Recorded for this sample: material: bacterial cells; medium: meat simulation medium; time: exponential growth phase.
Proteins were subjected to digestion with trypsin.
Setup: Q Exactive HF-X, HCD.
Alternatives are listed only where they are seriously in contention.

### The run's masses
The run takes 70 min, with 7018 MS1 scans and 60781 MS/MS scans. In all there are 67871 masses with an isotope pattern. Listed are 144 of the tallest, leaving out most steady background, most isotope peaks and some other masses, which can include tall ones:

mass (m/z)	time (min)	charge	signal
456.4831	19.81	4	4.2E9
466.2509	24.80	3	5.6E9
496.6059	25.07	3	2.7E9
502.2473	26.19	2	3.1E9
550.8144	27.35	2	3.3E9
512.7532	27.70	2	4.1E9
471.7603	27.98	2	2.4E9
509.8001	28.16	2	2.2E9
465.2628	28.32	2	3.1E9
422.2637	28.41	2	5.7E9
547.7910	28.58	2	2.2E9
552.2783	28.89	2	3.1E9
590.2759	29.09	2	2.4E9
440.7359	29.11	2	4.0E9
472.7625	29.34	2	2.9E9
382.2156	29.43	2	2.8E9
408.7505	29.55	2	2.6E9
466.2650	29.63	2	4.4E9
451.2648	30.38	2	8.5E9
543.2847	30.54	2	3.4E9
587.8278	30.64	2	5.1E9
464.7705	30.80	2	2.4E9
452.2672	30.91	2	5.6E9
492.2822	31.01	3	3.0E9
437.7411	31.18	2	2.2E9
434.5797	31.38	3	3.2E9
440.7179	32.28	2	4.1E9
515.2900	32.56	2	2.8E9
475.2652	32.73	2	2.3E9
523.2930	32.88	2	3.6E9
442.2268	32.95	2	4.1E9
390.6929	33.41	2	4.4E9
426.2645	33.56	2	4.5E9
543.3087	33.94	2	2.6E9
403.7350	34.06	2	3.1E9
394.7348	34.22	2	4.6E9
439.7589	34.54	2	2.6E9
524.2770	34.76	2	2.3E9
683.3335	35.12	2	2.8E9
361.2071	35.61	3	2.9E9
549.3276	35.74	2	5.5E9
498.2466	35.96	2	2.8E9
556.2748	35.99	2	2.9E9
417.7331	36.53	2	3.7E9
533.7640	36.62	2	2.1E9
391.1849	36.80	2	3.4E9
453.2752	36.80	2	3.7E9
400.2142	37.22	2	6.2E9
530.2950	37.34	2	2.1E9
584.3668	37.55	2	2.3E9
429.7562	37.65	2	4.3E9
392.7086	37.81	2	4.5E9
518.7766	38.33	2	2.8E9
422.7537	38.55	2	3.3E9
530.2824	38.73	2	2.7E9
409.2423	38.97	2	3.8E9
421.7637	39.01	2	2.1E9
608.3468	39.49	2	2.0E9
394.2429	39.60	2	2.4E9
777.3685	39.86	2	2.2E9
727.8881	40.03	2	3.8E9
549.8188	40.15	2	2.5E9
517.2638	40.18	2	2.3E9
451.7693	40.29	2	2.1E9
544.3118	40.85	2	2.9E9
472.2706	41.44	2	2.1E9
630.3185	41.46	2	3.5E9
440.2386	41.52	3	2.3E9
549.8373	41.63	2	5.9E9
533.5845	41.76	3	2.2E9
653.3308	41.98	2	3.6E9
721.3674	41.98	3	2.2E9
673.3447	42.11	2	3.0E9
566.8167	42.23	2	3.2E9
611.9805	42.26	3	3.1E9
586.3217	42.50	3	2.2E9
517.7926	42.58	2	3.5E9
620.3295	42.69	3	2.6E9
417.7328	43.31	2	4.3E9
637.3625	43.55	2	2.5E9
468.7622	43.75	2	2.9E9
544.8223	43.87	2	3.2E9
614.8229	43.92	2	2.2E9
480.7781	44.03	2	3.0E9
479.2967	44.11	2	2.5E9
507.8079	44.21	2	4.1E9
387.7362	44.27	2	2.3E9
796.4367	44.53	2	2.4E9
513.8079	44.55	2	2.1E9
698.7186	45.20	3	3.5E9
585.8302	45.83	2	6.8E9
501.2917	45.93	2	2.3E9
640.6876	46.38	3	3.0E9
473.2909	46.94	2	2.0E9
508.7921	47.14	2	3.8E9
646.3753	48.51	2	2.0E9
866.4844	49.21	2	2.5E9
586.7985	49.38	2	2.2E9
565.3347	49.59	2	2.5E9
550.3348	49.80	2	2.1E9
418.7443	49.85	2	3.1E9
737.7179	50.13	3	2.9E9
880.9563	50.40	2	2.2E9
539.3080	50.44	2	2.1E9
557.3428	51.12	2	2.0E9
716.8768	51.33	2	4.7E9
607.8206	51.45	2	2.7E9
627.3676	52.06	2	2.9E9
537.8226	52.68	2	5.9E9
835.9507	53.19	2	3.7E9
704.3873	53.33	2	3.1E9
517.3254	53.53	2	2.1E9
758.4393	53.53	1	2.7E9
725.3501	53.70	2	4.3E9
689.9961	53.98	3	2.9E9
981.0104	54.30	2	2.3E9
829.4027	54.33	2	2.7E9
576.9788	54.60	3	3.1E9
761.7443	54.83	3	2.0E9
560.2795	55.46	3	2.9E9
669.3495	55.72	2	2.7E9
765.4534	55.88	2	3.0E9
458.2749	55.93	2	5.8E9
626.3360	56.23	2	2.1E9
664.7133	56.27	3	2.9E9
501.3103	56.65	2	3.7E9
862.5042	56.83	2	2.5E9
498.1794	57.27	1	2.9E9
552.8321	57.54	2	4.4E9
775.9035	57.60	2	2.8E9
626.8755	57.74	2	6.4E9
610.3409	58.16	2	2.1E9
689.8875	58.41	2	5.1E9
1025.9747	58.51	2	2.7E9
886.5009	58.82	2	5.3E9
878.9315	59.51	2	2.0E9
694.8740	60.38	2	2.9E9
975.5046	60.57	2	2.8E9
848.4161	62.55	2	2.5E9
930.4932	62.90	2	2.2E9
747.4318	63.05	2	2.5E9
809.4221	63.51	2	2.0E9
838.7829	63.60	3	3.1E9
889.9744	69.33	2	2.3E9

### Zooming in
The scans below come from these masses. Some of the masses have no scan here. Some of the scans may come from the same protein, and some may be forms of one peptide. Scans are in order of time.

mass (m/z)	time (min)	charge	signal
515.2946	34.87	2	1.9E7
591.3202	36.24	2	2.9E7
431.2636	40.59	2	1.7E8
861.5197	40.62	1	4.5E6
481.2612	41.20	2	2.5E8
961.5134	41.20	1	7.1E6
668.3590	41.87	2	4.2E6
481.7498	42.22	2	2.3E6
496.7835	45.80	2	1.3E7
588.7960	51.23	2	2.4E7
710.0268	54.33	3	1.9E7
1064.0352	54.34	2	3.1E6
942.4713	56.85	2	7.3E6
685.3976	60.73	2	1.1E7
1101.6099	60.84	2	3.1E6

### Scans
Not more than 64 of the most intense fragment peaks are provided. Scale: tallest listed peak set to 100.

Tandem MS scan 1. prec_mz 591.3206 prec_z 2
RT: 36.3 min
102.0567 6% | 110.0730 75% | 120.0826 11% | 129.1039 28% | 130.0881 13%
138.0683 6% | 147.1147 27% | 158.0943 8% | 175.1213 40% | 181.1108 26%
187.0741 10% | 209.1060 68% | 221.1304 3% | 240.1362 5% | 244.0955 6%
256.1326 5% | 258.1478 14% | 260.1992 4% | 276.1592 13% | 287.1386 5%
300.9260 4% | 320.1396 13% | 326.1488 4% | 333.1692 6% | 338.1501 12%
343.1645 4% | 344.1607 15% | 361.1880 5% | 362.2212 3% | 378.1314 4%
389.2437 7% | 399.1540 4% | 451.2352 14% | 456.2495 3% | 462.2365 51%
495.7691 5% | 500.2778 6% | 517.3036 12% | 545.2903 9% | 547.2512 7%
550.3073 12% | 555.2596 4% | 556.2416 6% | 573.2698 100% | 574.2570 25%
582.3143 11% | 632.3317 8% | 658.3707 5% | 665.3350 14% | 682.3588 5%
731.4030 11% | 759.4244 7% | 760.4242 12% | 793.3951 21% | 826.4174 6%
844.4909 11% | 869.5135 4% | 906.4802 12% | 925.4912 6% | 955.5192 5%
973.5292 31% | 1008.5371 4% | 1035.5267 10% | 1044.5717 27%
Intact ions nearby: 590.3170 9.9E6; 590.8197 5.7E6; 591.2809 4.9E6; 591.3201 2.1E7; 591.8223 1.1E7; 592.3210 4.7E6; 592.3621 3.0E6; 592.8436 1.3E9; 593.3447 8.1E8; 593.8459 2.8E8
Candidate sequences:
* HAEIVDQLEK	confident, 99%
Protein: Glycoside-pentoside-hexuronide (GPH):cation symporter (KIJ07_03285, A0ABS7V395)
Peaks accounted for:
102.0567 6% Imm-E | 110.0730 75% Imm-H | 120.0826 11% unassigned | 129.1039 28% y1-H2O+ | 130.0881 13% y1-NH3+
138.0683 6% unassigned | 147.1147 27% y1+ | 158.0943 8% unassigned | 175.1213 40% unassigned | 181.1108 26% a2+
187.0741 10% unassigned | 209.1060 68% b2+ | 221.1304 3% unassigned | 240.1362 5% unassigned | 244.0955 6% int(DQ)
256.1326 5% unassigned | 258.1478 14% y2-H2O+ | 260.1992 4% unassigned | 276.1592 13% y2+ | 287.1386 5% unassigned
300.9260 4% unassigned | 320.1396 13% b3-H2O+ | 326.1488 4% unassigned | 333.1692 6% b6++ | 338.1501 12% b3+
343.1645 4% int(VDQ) | 344.1607 15% unassigned | 361.1880 5% unassigned | 362.2212 3% unassigned | 378.1314 4% unassigned
389.2437 7% y3+ | 399.1540 4% unassigned | 451.2352 14% b4+ | 456.2495 3% int(IVDQ) | 462.2365 51% unassigned
495.7691 5% unassigned | 500.2778 6% y4-NH3+ | 517.3036 12% y4+ | 545.2903 9% unassigned | 547.2512 7% unassigned
550.3073 12% b5+ | 555.2596 4% unassigned | 556.2416 6% unassigned | 573.2698 100% unassigned | 574.2570 25% unassigned
582.3143 11% parent-H2O++ | 632.3317 8% y5+ | 658.3707 5% unassigned | 665.3350 14% b6+ | 682.3588 5% unassigned
731.4030 11% y6+ | 759.4244 7% unassigned | 760.4242 12% unassigned | 793.3951 21% b7+ | 826.4174 6% unassigned
844.4909 11% y7+ | 869.5135 4% unassigned | 906.4802 12% b8+ | 925.4912 6% unassigned | 955.5192 5% y8-H2O+
973.5292 31% y8+ | 1008.5371 4% unassigned | 1035.5267 10% b9+ | 1044.5717 27% y9+

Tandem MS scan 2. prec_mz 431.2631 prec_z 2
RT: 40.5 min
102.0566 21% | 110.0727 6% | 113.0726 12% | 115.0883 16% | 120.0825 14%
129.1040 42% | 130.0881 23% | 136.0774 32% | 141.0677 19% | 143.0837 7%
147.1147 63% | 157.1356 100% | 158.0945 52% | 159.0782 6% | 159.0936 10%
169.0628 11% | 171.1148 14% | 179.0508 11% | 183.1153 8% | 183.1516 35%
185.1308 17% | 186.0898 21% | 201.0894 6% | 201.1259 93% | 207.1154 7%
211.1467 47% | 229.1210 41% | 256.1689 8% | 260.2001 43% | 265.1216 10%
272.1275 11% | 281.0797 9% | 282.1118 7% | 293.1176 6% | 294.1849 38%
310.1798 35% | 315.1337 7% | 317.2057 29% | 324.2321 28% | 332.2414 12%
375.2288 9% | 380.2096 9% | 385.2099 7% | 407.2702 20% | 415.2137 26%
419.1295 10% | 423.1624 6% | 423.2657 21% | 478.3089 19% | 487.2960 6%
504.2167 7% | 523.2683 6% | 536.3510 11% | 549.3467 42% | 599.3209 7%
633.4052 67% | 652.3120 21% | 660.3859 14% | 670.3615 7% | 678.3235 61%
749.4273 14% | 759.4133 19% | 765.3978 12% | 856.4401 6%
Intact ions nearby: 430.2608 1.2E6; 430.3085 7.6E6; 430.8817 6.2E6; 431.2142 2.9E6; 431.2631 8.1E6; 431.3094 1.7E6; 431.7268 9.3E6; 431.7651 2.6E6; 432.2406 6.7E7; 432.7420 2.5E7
Candidate sequences:
* VEPLIYK	probable, 85%
Protein: DUF951 domain-containing protein (KII88_02675, A0AB35FXY0)
Peaks accounted for:
102.0566 21% Imm-E | 110.0727 6% unassigned | 113.0726 12% unassigned | 115.0883 16% unassigned | 120.0825 14% unassigned
129.1040 42% y1-H2O+ | 130.0881 23% y1-NH3+ | 136.0774 32% Imm-Y | 141.0677 19% unassigned | 143.0837 7% unassigned
147.1147 63% y1+ | 157.1356 100% unassigned | 158.0945 52% unassigned | 159.0782 6% unassigned | 159.0936 10% unassigned
169.0628 11% unassigned | 171.1148 14% unassigned | 179.0508 11% unassigned | 183.1153 8% unassigned | 183.1516 35% unassigned
185.1308 17% unassigned | 186.0898 21% unassigned | 201.0894 6% unassigned | 201.1259 93% a2+ | 207.1154 7% unassigned
211.1467 47% unassigned | 229.1210 41% b2+ | 256.1689 8% unassigned | 260.2001 43% unassigned | 265.1216 10% unassigned
272.1275 11% unassigned | 281.0797 9% unassigned | 282.1118 7% unassigned | 293.1176 6% unassigned | 294.1849 38% unassigned
310.1798 35% y2+ | 315.1337 7% unassigned | 317.2057 29% y5++ | 324.2321 28% int(PLI) | 332.2414 12% unassigned
375.2288 9% unassigned | 380.2096 9% unassigned | 385.2099 7% unassigned | 407.2702 20% unassigned | 415.2137 26% unassigned
419.1295 10% unassigned | 423.1624 6% unassigned | 423.2657 21% y3+ | 478.3089 19% unassigned | 487.2960 6% int(PLIY)
504.2167 7% unassigned | 523.2683 6% unassigned | 536.3510 11% y4+ | 549.3467 42% unassigned | 599.3209 7% unassigned
633.4052 67% y5+ | 652.3120 21% unassigned | 660.3859 14% unassigned | 670.3615 7% unassigned | 678.3235 61% unassigned
749.4273 14% unassigned | 759.4133 19% unassigned | 765.3978 12% unassigned | 856.4401 6% unassigned
Another precursor seems to contribute: NAEAALFK/2 at m/z 432.24, with 186.0898 (b2+), 294.1849 (y2+), 315.1337 (b3+), 407.2702 (y3+), 478.3089 (y4+), 549.3467 (y5+), 749.4273 (y7+)

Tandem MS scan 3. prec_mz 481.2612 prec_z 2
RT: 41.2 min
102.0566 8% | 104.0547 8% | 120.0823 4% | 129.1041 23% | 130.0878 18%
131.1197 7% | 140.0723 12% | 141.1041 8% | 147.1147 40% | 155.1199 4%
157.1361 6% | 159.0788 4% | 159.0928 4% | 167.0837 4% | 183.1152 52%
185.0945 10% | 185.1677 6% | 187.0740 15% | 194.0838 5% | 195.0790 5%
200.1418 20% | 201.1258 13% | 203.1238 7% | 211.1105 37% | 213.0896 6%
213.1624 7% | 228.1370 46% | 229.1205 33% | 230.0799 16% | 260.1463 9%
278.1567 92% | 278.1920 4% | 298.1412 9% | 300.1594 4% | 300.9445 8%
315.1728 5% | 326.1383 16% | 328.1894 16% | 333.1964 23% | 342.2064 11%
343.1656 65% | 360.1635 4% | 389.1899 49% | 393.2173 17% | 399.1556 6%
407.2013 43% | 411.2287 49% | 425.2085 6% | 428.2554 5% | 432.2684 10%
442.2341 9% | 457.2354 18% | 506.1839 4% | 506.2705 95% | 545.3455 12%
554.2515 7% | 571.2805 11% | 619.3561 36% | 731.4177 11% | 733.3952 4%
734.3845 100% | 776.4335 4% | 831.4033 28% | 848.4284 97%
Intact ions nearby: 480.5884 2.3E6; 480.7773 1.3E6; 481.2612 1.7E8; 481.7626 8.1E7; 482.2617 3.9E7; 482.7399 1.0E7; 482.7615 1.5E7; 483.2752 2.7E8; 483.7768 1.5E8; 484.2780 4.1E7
Candidate sequences:
* LNDIVEMK	confident, 99%
Protein: DUF951 domain-containing protein (KII88_02675, A0AB35FXY0)
Peaks accounted for:
102.0566 8% Imm-E | 104.0547 8% Imm-M | 120.0823 4% unassigned | 129.1041 23% y1-H2O+ | 130.0878 18% y1-NH3+
131.1197 7% unassigned | 140.0723 12% unassigned | 141.1041 8% unassigned | 147.1147 40% y1+ | 155.1199 4% unassigned
157.1361 6% unassigned | 159.0788 4% unassigned | 159.0928 4% unassigned | 167.0837 4% unassigned | 183.1152 52% unassigned
185.0945 10% unassigned | 185.1677 6% int(IV-CO) | 187.0740 15% unassigned | 194.0838 5% unassigned | 195.0790 5% unassigned
200.1418 20% a2+ | 201.1258 13% int(DI-CO) | 203.1238 7% unassigned | 211.1105 37% b2-NH3+ | 213.0896 6% unassigned
213.1624 7% int(IV) | 228.1370 46% b2+ | 229.1205 33% int(DI) | 230.0799 16% int(ND) | 260.1463 9% y2-H2O+
278.1567 92% y2+ | 278.1920 4% unassigned | 298.1412 9% unassigned | 300.1594 4% unassigned | 300.9445 8% unassigned
315.1728 5% a3+ | 326.1383 16% b3-NH3+ | 328.1894 16% int(DIV) | 333.1964 23% unassigned | 342.2064 11% int(IVE)
343.1656 65% b3+ | 360.1635 4% int(VEM) | 389.1899 49% y3-H2O+ | 393.2173 17% unassigned | 399.1556 6% unassigned
407.2013 43% y3+ | 411.2287 49% unassigned | 425.2085 6% unassigned | 428.2554 5% unassigned | 432.2684 10% unassigned
442.2341 9% int(NDIV) | 457.2354 18% int(DIVE) | 506.1839 4% unassigned | 506.2705 95% y4+ | 545.3455 12% unassigned
554.2515 7% unassigned | 571.2805 11% unassigned | 619.3561 36% y5+ | 731.4177 11% unassigned | 733.3952 4% unassigned
734.3845 100% y6+ | 776.4335 4% unassigned | 831.4033 28% y7-NH3+ | 848.4284 97% y7+

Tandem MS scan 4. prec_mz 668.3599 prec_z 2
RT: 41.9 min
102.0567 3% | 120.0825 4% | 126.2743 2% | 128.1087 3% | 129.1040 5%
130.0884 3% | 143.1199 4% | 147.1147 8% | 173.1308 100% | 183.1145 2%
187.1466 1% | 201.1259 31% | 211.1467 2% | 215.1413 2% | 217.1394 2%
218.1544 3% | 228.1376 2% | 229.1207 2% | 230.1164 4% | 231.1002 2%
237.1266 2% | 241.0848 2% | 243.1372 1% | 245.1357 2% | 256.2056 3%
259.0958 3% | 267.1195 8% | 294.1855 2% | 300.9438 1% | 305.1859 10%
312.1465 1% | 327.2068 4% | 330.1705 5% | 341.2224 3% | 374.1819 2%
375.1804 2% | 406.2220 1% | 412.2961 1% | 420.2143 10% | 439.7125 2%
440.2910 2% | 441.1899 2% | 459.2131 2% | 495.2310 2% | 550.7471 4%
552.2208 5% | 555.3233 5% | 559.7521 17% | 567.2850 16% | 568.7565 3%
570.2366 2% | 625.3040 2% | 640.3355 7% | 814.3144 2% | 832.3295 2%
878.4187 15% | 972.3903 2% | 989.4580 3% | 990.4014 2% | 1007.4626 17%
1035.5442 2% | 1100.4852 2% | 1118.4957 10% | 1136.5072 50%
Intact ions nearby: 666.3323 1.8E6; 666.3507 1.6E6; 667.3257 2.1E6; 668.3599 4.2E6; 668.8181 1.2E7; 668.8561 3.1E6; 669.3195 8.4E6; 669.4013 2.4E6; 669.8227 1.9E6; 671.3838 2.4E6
Candidate sequences: unassigned

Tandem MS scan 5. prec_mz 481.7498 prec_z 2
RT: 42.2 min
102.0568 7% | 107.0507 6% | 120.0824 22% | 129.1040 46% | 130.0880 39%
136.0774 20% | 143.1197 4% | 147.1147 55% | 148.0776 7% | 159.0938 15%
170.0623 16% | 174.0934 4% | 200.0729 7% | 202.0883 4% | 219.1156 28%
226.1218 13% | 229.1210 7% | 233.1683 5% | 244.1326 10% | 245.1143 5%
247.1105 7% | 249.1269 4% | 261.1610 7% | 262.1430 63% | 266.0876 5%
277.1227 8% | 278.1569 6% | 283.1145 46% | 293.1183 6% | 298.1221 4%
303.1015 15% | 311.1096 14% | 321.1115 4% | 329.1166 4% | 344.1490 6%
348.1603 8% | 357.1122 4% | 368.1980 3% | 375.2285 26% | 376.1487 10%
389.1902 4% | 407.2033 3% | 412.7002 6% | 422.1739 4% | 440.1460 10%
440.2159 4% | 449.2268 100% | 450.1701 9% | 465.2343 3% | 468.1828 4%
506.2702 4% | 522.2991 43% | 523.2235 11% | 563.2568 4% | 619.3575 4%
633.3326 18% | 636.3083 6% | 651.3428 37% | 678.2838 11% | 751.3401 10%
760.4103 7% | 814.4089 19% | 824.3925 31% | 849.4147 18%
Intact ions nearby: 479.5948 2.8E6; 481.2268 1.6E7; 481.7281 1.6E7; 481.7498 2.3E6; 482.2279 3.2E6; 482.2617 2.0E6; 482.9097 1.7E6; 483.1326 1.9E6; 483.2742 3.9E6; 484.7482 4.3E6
Compared with scan 3, this peptide measures about 0.98 Da heavier. The peaks in common include that scan's y1+, y2+, y3+, y4+ and y5+. Moved by the same mass: scan 3's b2+ to 229.1210, b3+ to 344.1490, y7+ to 849.4147.
Candidate sequences:
* LN(+0.98)DIVEMK	confident, 99%
Protein: DUF951 domain-containing protein (KII88_02675, A0AB35FXY0)
Peaks accounted for:
102.0568 7% Imm-E | 107.0507 6% unassigned | 120.0824 22% unassigned | 129.1040 46% y1-H2O+ | 130.0880 39% y1-NH3+
136.0774 20% unassigned | 143.1197 4% unassigned | 147.1147 55% y1+ | 148.0776 7% unassigned | 159.0938 15% unassigned
170.0623 16% unassigned | 174.0934 4% unassigned | 200.0729 7% unassigned | 202.0883 4% unassigned | 219.1156 28% unassigned
226.1218 13% unassigned | 229.1210 7% b2+ | 233.1683 5% unassigned | 244.1326 10% unassigned | 245.1143 5% unassigned
247.1105 7% unassigned | 249.1269 4% unassigned | 261.1610 7% unassigned | 262.1430 63% unassigned | 266.0876 5% unassigned
277.1227 8% unassigned | 278.1569 6% y2+ | 283.1145 46% unassigned | 293.1183 6% unassigned | 298.1221 4% unassigned
303.1015 15% unassigned | 311.1096 14% unassigned | 321.1115 4% unassigned | 329.1166 4% unassigned | 344.1490 6% b3+
348.1603 8% unassigned | 357.1122 4% unassigned | 368.1980 3% unassigned | 375.2285 26% unassigned | 376.1487 10% unassigned
389.1902 4% y3-H2O+ | 407.2033 3% y3+ | 412.7002 6% unassigned | 422.1739 4% unassigned | 440.1460 10% unassigned
440.2159 4% unassigned | 449.2268 100% unassigned | 450.1701 9% unassigned | 465.2343 3% unassigned | 468.1828 4% unassigned
506.2702 4% y4+ | 522.2991 43% unassigned | 523.2235 11% unassigned | 563.2568 4% unassigned | 619.3575 4% y5+
633.3326 18% unassigned | 636.3083 6% unassigned | 651.3428 37% unassigned | 678.2838 11% unassigned | 751.3401 10% unassigned
760.4103 7% unassigned | 814.4089 19% unassigned | 824.3925 31% unassigned | 849.4147 18% y7+

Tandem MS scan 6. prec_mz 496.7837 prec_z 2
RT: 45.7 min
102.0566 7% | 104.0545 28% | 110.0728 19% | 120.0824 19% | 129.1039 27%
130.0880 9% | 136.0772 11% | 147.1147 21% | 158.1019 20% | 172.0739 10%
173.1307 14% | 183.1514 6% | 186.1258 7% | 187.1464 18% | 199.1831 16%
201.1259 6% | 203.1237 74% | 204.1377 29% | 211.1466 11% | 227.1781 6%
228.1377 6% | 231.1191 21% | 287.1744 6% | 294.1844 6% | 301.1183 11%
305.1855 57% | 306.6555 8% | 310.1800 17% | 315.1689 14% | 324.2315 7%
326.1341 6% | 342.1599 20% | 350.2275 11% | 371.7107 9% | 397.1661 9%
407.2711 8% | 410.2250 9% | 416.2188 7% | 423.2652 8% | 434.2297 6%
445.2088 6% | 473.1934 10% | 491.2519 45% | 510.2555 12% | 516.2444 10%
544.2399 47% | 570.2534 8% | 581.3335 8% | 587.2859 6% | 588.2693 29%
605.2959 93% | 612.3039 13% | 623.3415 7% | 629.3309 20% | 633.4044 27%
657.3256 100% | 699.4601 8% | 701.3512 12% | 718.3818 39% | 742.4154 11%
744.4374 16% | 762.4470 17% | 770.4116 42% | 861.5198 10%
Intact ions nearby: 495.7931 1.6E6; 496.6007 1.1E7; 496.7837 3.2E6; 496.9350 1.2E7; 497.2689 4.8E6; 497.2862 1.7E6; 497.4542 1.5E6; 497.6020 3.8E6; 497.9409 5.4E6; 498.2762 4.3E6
Against scan 2, the neutral mass is about 131.04 Da heavier. The peaks in common include scan 2's y1+, y2+, y3+ and y5+.
Candidate sequences:
* MVEPLIYK	confident, 99%
Protein: DUF951 domain-containing protein (KII88_02675, A0AB35FXY0)
Peaks accounted for:
102.0566 7% Imm-E | 104.0545 28% Imm-M | 110.0728 19% unassigned | 120.0824 19% unassigned | 129.1039 27% y1-H2O+
130.0880 9% y1-NH3+ | 136.0772 11% Imm-Y | 147.1147 21% y1+ | 158.1019 20% unassigned | 172.0739 10% unassigned
173.1307 14% unassigned | 183.1514 6% unassigned | 186.1258 7% unassigned | 187.1464 18% unassigned | 199.1831 16% unassigned
201.1259 6% unassigned | 203.1237 74% a2+ | 204.1377 29% unassigned | 211.1466 11% unassigned | 227.1781 6% unassigned
228.1377 6% unassigned | 231.1191 21% b2+ | 287.1744 6% unassigned | 294.1844 6% unassigned | 301.1183 11% unassigned
305.1855 57% unassigned | 306.6555 8% unassigned | 310.1800 17% y2+ | 315.1689 14% unassigned | 324.2315 7% int(PLI)
326.1341 6% unassigned | 342.1599 20% unassigned | 350.2275 11% unassigned | 371.7107 9% unassigned | 397.1661 9% unassigned
407.2711 8% unassigned | 410.2250 9% unassigned | 416.2188 7% unassigned | 423.2652 8% y3+ | 434.2297 6% unassigned
445.2088 6% unassigned | 473.1934 10% unassigned | 491.2519 45% unassigned | 510.2555 12% unassigned | 516.2444 10% unassigned
544.2399 47% unassigned | 570.2534 8% unassigned | 581.3335 8% unassigned | 587.2859 6% unassigned | 588.2693 29% unassigned
605.2959 93% unassigned | 612.3039 13% unassigned | 623.3415 7% unassigned | 629.3309 20% unassigned | 633.4044 27% y5+
657.3256 100% unassigned | 699.4601 8% unassigned | 701.3512 12% unassigned | 718.3818 39% unassigned | 742.4154 11% unassigned
744.4374 16% y6-H2O+ | 762.4470 17% y6+ | 770.4116 42% unassigned | 861.5198 10% y7+
Another precursor seems to contribute: FGHMALIINGETGK/3 at m/z 496.60, with 204.1377 (y2+), 305.1855 (y3+), 342.1599 (b3+), 434.2297 (y4+), 491.2519 (y5+), 544.2399 (b5+), 605.2959 (y6+), 657.3256 (b6+), 718.3818 (y7+), 770.4116 (b7+)

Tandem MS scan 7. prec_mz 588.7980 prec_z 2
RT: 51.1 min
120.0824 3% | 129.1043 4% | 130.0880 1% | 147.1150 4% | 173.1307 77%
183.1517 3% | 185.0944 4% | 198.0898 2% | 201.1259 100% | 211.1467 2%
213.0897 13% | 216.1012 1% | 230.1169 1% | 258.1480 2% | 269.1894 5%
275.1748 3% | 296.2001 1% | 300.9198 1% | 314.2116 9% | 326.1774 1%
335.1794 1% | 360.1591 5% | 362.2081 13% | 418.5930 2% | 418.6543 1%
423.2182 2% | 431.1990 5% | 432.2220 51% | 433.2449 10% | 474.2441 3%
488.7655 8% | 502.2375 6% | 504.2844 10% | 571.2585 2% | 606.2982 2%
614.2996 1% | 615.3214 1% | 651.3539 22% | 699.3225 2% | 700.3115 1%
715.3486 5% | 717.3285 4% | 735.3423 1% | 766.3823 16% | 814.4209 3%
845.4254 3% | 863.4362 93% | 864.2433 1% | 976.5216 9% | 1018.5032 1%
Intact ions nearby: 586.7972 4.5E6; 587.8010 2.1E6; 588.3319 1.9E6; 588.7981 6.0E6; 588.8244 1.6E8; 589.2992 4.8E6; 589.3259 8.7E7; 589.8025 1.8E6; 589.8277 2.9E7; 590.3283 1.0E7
Candidate sequences:
* GTGFVTYFER	probable, 90%
Protein: Glycoside-pentoside-hexuronide (GPH):cation symporter (KIJ07_03285, A0ABS7V395)
Peaks accounted for:
120.0824 3% Imm-F | 129.1043 4% unassigned | 130.0880 1% unassigned | 147.1150 4% unassigned | 173.1307 77% unassigned
183.1517 3% unassigned | 185.0944 4% unassigned | 198.0898 2% b3-H2O+ | 201.1259 100% unassigned | 211.1467 2% unassigned
213.0897 13% unassigned | 216.1012 1% b3+ | 230.1169 1% unassigned | 258.1480 2% unassigned | 269.1894 5% unassigned
275.1748 3% unassigned | 296.2001 1% unassigned | 300.9198 1% unassigned | 314.2116 9% unassigned | 326.1774 1% unassigned
335.1794 1% unassigned | 360.1591 5% unassigned | 362.2081 13% unassigned | 418.5930 2% unassigned | 418.6543 1% unassigned
423.2182 2% unassigned | 431.1990 5% unassigned | 432.2220 51% unassigned | 433.2449 10% unassigned | 474.2441 3% unassigned
488.7655 8% unassigned | 502.2375 6% unassigned | 504.2844 10% unassigned | 571.2585 2% unassigned | 606.2982 2% unassigned
614.2996 1% y4+ | 615.3214 1% unassigned | 651.3539 22% unassigned | 699.3225 2% unassigned | 700.3115 1% unassigned
715.3486 5% y5+ | 717.3285 4% unassigned | 735.3423 1% unassigned | 766.3823 16% unassigned | 814.4209 3% y6+
845.4254 3% unassigned | 863.4362 93% unassigned | 864.2433 1% unassigned | 976.5216 9% unassigned | 1018.5032 1% y8+
Another precursor seems to contribute: SLLPDFAASQK/2 at m/z 588.82, with 147.1150 (y1+), 201.1259 (b2+), 275.1748 (y2+), 314.2116 (b3+), 362.2081 (y3+), 433.2449 (y4+), 504.2844 (y5+), 651.3539 (y6+), 766.3823 (y7+), 863.4362 (y8+), 976.5216 (y9+)

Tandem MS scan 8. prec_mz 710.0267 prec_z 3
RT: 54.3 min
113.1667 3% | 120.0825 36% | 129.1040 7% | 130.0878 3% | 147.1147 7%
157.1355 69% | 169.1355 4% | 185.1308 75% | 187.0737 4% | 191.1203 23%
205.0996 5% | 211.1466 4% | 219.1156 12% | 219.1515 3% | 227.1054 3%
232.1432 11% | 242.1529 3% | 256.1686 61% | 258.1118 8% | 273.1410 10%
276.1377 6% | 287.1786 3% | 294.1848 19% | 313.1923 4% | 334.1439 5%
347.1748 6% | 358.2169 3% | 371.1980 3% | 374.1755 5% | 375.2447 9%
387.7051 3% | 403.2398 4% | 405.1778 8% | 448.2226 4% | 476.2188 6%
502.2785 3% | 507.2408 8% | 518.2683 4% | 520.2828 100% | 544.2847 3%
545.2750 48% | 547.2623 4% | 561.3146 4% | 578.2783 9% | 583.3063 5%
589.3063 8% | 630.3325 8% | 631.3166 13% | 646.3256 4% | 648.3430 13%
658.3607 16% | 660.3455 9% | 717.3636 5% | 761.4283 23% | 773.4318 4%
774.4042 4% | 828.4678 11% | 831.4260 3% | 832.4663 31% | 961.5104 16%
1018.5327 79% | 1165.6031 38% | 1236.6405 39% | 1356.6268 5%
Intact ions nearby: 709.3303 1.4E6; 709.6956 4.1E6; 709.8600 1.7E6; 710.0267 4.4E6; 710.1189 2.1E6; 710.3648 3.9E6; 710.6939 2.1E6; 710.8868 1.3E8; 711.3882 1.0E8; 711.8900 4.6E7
Candidate sequences:
* DKTFSSGSLGDGFGIIPTDGR at M+1	probable, 85%
Protein: Glycoside-pentoside-hexuronide (GPH):cation symporter (KIJ07_03285, A0ABS7V395)
Peaks accounted for:
113.1667 3% unassigned | 120.0825 36% Imm-F | 129.1040 7% unassigned | 130.0878 3% unassigned | 147.1147 7% unassigned
157.1355 69% unassigned | 169.1355 4% unassigned | 185.1308 75% unassigned | 187.0737 4% unassigned | 191.1203 23% unassigned
205.0996 5% unassigned | 211.1466 4% unassigned | 219.1156 12% unassigned | 219.1515 3% unassigned | 227.1054 3% b2-NH3+
232.1432 11% y2+ | 242.1529 3% unassigned | 256.1686 61% unassigned | 258.1118 8% unassigned | 273.1410 10% y5++
276.1377 6% unassigned | 287.1786 3% unassigned | 294.1848 19% unassigned | 313.1923 4% unassigned | 334.1439 5% unassigned
347.1748 6% y3+ | 358.2169 3% unassigned | 371.1980 3% unassigned | 374.1755 5% unassigned | 375.2447 9% unassigned
387.7051 3% unassigned | 403.2398 4% unassigned | 405.1778 8% unassigned | 448.2226 4% y4+ | 476.2188 6% unassigned
502.2785 3% unassigned | 507.2408 8% unassigned | 518.2683 4% unassigned | 520.2828 100% unassigned | 544.2847 3% unassigned
545.2750 48% y5+ | 547.2623 4% unassigned | 561.3146 4% unassigned | 578.2783 9% unassigned | 583.3063 5% unassigned
589.3063 8% unassigned | 630.3325 8% unassigned | 631.3166 13% unassigned | 646.3256 4% unassigned | 648.3430 13% unassigned
658.3607 16% y6+ | 660.3455 9% unassigned | 717.3636 5% unassigned | 761.4283 23% unassigned | 773.4318 4% unassigned
774.4042 4% unassigned | 828.4678 11% y8+ | 831.4260 3% b17-H2O++ | 832.4663 31% unassigned | 961.5104 16% unassigned
1018.5327 79% unassigned | 1165.6031 38% unassigned | 1236.6405 39% unassigned | 1356.6268 5% b14+

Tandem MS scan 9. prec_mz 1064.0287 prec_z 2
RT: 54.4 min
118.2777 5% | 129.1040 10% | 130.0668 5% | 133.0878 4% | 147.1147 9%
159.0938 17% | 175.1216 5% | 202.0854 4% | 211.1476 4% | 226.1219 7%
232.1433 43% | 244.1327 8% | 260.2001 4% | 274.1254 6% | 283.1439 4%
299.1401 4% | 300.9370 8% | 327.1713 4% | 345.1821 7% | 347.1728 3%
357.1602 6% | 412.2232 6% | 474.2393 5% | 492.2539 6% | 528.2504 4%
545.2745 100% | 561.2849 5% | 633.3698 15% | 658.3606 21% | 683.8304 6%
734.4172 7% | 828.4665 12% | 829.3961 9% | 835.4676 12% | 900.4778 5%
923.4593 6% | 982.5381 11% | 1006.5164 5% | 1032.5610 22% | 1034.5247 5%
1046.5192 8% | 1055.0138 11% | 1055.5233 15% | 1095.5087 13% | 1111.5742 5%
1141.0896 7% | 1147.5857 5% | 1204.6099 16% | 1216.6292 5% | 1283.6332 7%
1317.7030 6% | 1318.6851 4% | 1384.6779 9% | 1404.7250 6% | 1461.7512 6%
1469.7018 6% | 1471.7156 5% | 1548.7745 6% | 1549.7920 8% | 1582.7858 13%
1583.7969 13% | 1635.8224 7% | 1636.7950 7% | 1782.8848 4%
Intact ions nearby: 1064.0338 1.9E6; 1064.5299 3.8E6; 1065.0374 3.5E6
Candidate sequences:
* DKTFSSGSLGDGFGIIPTDGR	probable, 90%
Protein: Glycoside-pentoside-hexuronide (GPH):cation symporter (KIJ07_03285, A0ABS7V395)
Peaks accounted for:
118.2777 5% unassigned | 129.1040 10% unassigned | 130.0668 5% unassigned | 133.0878 4% unassigned | 147.1147 9% unassigned
159.0938 17% unassigned | 175.1216 5% y1+ | 202.0854 4% unassigned | 211.1476 4% int(IP) | 226.1219 7% b2-H2O+
232.1433 43% y2+ | 244.1327 8% b2+ | 260.2001 4% unassigned | 274.1254 6% unassigned | 283.1439 4% unassigned
299.1401 4% unassigned | 300.9370 8% unassigned | 327.1713 4% b3-H2O+ | 345.1821 7% b3+ | 347.1728 3% y3+
357.1602 6% unassigned | 412.2232 6% unassigned | 474.2393 5% b4-H2O+ | 492.2539 6% b4+ | 528.2504 4% y5-NH3+
545.2745 100% y5+ | 561.2849 5% unassigned | 633.3698 15% unassigned | 658.3606 21% y6+ | 683.8304 6% unassigned
734.4172 7% unassigned | 828.4665 12% y8+ | 829.3961 9% unassigned | 835.4676 12% unassigned | 900.4778 5% unassigned
923.4593 6% b9+ | 982.5381 11% unassigned | 1006.5164 5% y20++ | 1032.5610 22% y10+ | 1034.5247 5% unassigned
1046.5192 8% unassigned | 1055.0138 11% parent-H2O++ | 1055.5233 15% parent-NH3++ | 1095.5087 13% b11+ | 1111.5742 5% unassigned
1141.0896 7% unassigned | 1147.5857 5% y11+ | 1204.6099 16% y12+ | 1216.6292 5% unassigned | 1283.6332 7% unassigned
1317.7030 6% y13+ | 1318.6851 4% unassigned | 1384.6779 9% unassigned | 1404.7250 6% y14+ | 1461.7512 6% y15+
1469.7018 6% b15+ | 1471.7156 5% unassigned | 1548.7745 6% y16+ | 1549.7920 8% unassigned | 1582.7858 13% b16+
1583.7969 13% b16+ M+1 | 1635.8224 7% y17+ | 1636.7950 7% unassigned | 1782.8848 4% y18+

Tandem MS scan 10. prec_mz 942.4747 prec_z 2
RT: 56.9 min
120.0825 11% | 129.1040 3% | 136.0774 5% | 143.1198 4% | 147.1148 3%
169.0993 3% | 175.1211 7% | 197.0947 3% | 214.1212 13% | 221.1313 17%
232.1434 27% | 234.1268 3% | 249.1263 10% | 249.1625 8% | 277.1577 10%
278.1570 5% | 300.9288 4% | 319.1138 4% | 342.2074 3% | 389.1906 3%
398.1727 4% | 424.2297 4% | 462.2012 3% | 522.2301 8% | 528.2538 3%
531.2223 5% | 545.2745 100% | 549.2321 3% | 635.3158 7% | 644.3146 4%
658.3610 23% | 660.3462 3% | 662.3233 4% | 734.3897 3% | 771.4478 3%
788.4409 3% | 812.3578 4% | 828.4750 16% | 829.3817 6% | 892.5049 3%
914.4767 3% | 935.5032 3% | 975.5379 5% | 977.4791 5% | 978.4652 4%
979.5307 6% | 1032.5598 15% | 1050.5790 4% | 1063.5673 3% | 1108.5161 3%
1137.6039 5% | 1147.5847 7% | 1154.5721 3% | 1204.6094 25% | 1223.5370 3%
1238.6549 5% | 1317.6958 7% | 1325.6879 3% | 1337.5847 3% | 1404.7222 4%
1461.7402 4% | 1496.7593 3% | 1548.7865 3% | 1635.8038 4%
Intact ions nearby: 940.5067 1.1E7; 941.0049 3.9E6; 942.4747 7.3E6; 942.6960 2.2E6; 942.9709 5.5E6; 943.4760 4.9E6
Against scan 9, the neutral mass is about 243.11 Da lighter. Shared peaks include that scan's y10+, y11+, y12+, y13+, y14+, y15+, y16+ and y17+.
Candidate sequences:
* TFSSGSLGDGFGIIPTDGR	confident, 99%
Protein: Glycoside-pentoside-hexuronide (GPH):cation symporter (KIJ07_03285, A0ABS7V395)
Peaks accounted for:
120.0825 11% Imm-F | 129.1040 3% unassigned | 136.0774 5% unassigned | 143.1198 4% unassigned | 147.1148 3% unassigned
169.0993 3% unassigned | 175.1211 7% y1+ | 197.0947 3% unassigned | 214.1212 13% unassigned | 221.1313 17% a2+
232.1434 27% y2+ | 234.1268 3% unassigned | 249.1263 10% b2+ | 249.1625 8% unassigned | 277.1577 10% unassigned
278.1570 5% unassigned | 300.9288 4% unassigned | 319.1138 4% unassigned | 342.2074 3% unassigned | 389.1906 3% unassigned
398.1727 4% unassigned | 424.2297 4% unassigned | 462.2012 3% b5-H2O+ | 522.2301 8% unassigned | 528.2538 3% unassigned
531.2223 5% unassigned | 545.2745 100% y5+ | 549.2321 3% b6-H2O+ | 635.3158 7% unassigned | 644.3146 4% unassigned
658.3610 23% y6+ | 660.3462 3% unassigned | 662.3233 4% b7-H2O+ | 734.3897 3% unassigned | 771.4478 3% y7+
788.4409 3% unassigned | 812.3578 4% unassigned | 828.4750 16% y8+ | 829.3817 6% unassigned | 892.5049 3% unassigned
914.4767 3% unassigned | 935.5032 3% unassigned | 975.5379 5% y9+ | 977.4791 5% unassigned | 978.4652 4% unassigned
979.5307 6% unassigned | 1032.5598 15% y10+ | 1050.5790 4% unassigned | 1063.5673 3% unassigned | 1108.5161 3% unassigned
1137.6039 5% unassigned | 1147.5847 7% y11+ | 1154.5721 3% unassigned | 1204.6094 25% y12+ | 1223.5370 3% unassigned
1238.6549 5% unassigned | 1317.6958 7% y13+ | 1325.6879 3% unassigned | 1337.5847 3% unassigned | 1404.7222 4% y14+
1461.7402 4% y15+ | 1496.7593 3% unassigned | 1548.7865 3% y16+ | 1635.8038 4% y17+

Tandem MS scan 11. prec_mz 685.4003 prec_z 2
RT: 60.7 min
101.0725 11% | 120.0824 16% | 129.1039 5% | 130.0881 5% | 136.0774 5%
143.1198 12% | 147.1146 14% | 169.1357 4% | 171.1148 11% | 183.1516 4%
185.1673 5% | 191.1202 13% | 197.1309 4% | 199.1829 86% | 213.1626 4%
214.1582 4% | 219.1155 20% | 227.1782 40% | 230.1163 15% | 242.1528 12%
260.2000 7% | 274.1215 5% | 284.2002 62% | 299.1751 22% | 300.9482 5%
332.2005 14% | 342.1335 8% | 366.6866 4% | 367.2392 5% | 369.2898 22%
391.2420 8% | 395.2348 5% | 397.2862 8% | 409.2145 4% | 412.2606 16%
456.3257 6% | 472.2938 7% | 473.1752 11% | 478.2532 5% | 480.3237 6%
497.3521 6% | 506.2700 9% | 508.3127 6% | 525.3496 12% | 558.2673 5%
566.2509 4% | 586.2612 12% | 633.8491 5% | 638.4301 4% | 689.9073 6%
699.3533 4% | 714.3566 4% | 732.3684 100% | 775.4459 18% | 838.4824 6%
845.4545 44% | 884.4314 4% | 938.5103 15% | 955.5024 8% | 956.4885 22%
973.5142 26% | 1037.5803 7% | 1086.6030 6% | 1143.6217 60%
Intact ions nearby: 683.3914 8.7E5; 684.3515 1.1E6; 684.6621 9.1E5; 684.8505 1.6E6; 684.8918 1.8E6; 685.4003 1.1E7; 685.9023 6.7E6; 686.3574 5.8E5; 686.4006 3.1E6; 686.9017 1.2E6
Candidate sequences:
* LLGLQLPEDMIK	confident, 99%
Protein: a variant or close relative of ABC transporter substrate-binding protein (C122C_1322, A0ABM9V0L1)
Peaks accounted for:
101.0725 11% Imm-Q | 120.0824 16% unassigned | 129.1039 5% y1-H2O+ | 130.0881 5% y1-NH3+ | 136.0774 5% unassigned
143.1198 12% int(LG-CO) | 147.1146 14% y1+ | 169.1357 4% unassigned | 171.1148 11% int(LG) | 183.1516 4% unassigned
185.1673 5% unassigned | 191.1202 13% unassigned | 197.1309 4% unassigned | 199.1829 86% a2+ | 213.1626 4% unassigned
214.1582 4% int(LQ-CO) | 219.1155 20% unassigned | 227.1782 40% b2+ | 230.1163 15% unassigned | 242.1528 12% int(LQ)
260.2000 7% y2+ | 274.1215 5% unassigned | 284.2002 62% b3+ | 299.1751 22% int(GLQ) | 300.9482 5% unassigned
332.2005 14% unassigned | 342.1335 8% int(PED) | 366.6866 4% y6++ | 367.2392 5% unassigned | 369.2898 22% a4+
391.2420 8% y3+ | 395.2348 5% unassigned | 397.2862 8% b4+ | 409.2145 4% unassigned | 412.2606 16% int(LGLQ)
456.3257 6% unassigned | 472.2938 7% unassigned | 473.1752 11% int(PEDM) | 478.2532 5% y8-H2O++ | 480.3237 6% unassigned
497.3521 6% a5+ | 506.2700 9% y4+ | 508.3127 6% unassigned | 525.3496 12% b5+ | 558.2673 5% unassigned
566.2509 4% unassigned | 586.2612 12% int(PEDMI) | 633.8491 5% unassigned | 638.4301 4% b6+ | 689.9073 6% unassigned
699.3533 4% unassigned | 714.3566 4% y6-H2O+ | 732.3684 100% y6+ | 775.4459 18% unassigned | 838.4824 6% unassigned
845.4545 44% y7+ | 884.4314 4% unassigned | 938.5103 15% unassigned | 955.5024 8% y8-H2O+ | 956.4885 22% y8-NH3+
973.5142 26% y8+ | 1037.5803 7% unassigned | 1086.6030 6% y9+ | 1143.6217 60% y10+
Another precursor seems to contribute: AFIVYPGIVFDK/2 at m/z 684.89, with 219.1155 (b2+), 332.2005 (b3+), 409.2145 (y3+), 775.4459 (y7+), 938.5103 (y8+), 1037.5803 (y9+)

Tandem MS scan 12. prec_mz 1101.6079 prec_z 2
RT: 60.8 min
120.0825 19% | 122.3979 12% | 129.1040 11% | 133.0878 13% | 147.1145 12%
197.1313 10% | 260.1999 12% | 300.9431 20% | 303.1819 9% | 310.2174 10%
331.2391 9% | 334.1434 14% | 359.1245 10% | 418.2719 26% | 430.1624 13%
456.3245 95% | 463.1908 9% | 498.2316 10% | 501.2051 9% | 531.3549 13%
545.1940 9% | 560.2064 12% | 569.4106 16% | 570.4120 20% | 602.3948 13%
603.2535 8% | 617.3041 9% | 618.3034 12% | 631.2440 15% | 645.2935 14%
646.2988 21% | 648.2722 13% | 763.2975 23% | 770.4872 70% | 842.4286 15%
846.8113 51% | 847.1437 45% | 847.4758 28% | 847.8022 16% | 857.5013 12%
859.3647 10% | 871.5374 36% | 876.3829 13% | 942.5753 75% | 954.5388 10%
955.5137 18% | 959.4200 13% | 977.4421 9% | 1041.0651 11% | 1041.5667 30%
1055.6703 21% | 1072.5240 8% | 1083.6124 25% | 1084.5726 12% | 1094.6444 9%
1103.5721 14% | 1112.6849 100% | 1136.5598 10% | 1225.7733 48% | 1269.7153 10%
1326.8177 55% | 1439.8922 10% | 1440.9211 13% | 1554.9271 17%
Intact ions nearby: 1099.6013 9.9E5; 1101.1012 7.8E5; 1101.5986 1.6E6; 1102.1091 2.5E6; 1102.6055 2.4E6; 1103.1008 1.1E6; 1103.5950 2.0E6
Candidate sequences:
* FAN(+0.98)ENADLTLGIATPAALSLAK	probable, 95%
Protein: ABC transporter substrate-binding protein (C122C_1322, A0ABM9V0L1)
Peaks accounted for:
120.0825 19% Imm-F | 122.3979 12% unassigned | 129.1040 11% y1-H2O+ | 133.0878 13% unassigned | 147.1145 12% y1+
197.1313 10% unassigned | 260.1999 12% unassigned | 300.9431 20% unassigned | 303.1819 9% unassigned | 310.2174 10% unassigned
331.2391 9% y3+ | 334.1434 14% b3+ | 359.1245 10% int(N(+0.98)EN) | 418.2719 26% y4+ | 430.1624 13% int(AN(+0.98)EN)
456.3245 95% unassigned | 463.1908 9% b4+ | 498.2316 10% unassigned | 501.2051 9% unassigned | 531.3549 13% y5+
545.1940 9% unassigned | 560.2064 12% b5-NH3+ | 569.4106 16% unassigned | 570.4120 20% unassigned | 602.3948 13% y6+
603.2535 8% unassigned | 617.3041 9% unassigned | 618.3034 12% unassigned | 631.2440 15% b6-NH3+ | 645.2935 14% unassigned
646.2988 21% unassigned | 648.2722 13% b6+ | 763.2975 23% b7+ | 770.4872 70% y8+ | 842.4286 15% unassigned
846.8113 51% unassigned | 847.1437 45% unassigned | 847.4758 28% unassigned | 847.8022 16% unassigned | 857.5013 12% unassigned
859.3647 10% b8-NH3+ | 871.5374 36% y9+ | 876.3829 13% b8+ | 942.5753 75% y10+ | 954.5388 10% unassigned
955.5137 18% unassigned | 959.4200 13% b9-H2O+ | 977.4421 9% b9+ | 1041.0651 11% unassigned | 1041.5667 30% unassigned
1055.6703 21% y11+ | 1072.5240 8% unassigned | 1083.6124 25% unassigned | 1084.5726 12% unassigned | 1094.6444 9% unassigned
1103.5721 14% unassigned | 1112.6849 100% y12+ | 1136.5598 10% unassigned | 1225.7733 48% y13+ | 1269.7153 10% unassigned
1326.8177 55% y14+ | 1439.8922 10% y15+ | 1440.9211 13% unassigned | 1554.9271 17% y16+

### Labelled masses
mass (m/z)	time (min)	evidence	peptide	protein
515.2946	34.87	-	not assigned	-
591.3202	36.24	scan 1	HAEIVDQLEK	Glycoside-pentoside-hexuronide (GPH):cation symporter (A0ABS7V395)
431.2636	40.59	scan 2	VEPLIYK	DUF951 domain-containing protein (A0AB35FXY0)
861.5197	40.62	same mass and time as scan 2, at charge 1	VEPLIYK	DUF951 domain-containing protein (A0AB35FXY0)
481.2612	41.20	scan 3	LNDIVEMK	DUF951 domain-containing protein (A0AB35FXY0)
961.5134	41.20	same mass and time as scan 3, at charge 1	LNDIVEMK	DUF951 domain-containing protein (A0AB35FXY0)
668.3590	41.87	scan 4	not assigned	-
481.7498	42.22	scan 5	LN(+0.98)DIVEMK	DUF951 domain-containing protein (A0AB35FXY0)
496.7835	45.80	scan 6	MVEPLIYK	DUF951 domain-containing protein (A0AB35FXY0)
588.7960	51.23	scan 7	GTGFVTYFER	Glycoside-pentoside-hexuronide (GPH):cation symporter (A0ABS7V395)
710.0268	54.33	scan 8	DKTFSSGSLGDGFGIIPTDGR at M+1	Glycoside-pentoside-hexuronide (GPH):cation symporter (A0ABS7V395)
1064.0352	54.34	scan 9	DKTFSSGSLGDGFGIIPTDGR	Glycoside-pentoside-hexuronide (GPH):cation symporter (A0ABS7V395)
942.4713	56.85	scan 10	TFSSGSLGDGFGIIPTDGR	Glycoside-pentoside-hexuronide (GPH):cation symporter (A0ABS7V395)
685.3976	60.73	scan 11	LLGLQLPEDMIK	a variant or close relative of ABC transporter substrate-binding protein (A0ABM9V0L1)
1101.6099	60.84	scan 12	FAN(+0.98)ENADLTLGIATPAALSLAK	ABC transporter substrate-binding protein (A0ABM9V0L1)

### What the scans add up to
- Scans 1, 7, 8, 9 and 10: 4 peptides of Glycoside-pentoside-hexuronide (GPH):cation symporter (KIJ07_03285, A0ABS7V395). These scans cover residues 457-466, 509-529 and 571-580 of its 642 residues.
- Scans 2, 3, 5 and 6: 3 peptides of DUF951 domain-containing protein (KII88_02675, A0AB35FXY0). These scans cover residues 1-16 of its 67 residues.
- Scans 11 and 12: 2 peptides of ABC transporter substrate-binding protein (C122C_1322, A0ABM9V0L1) or of its close relatives.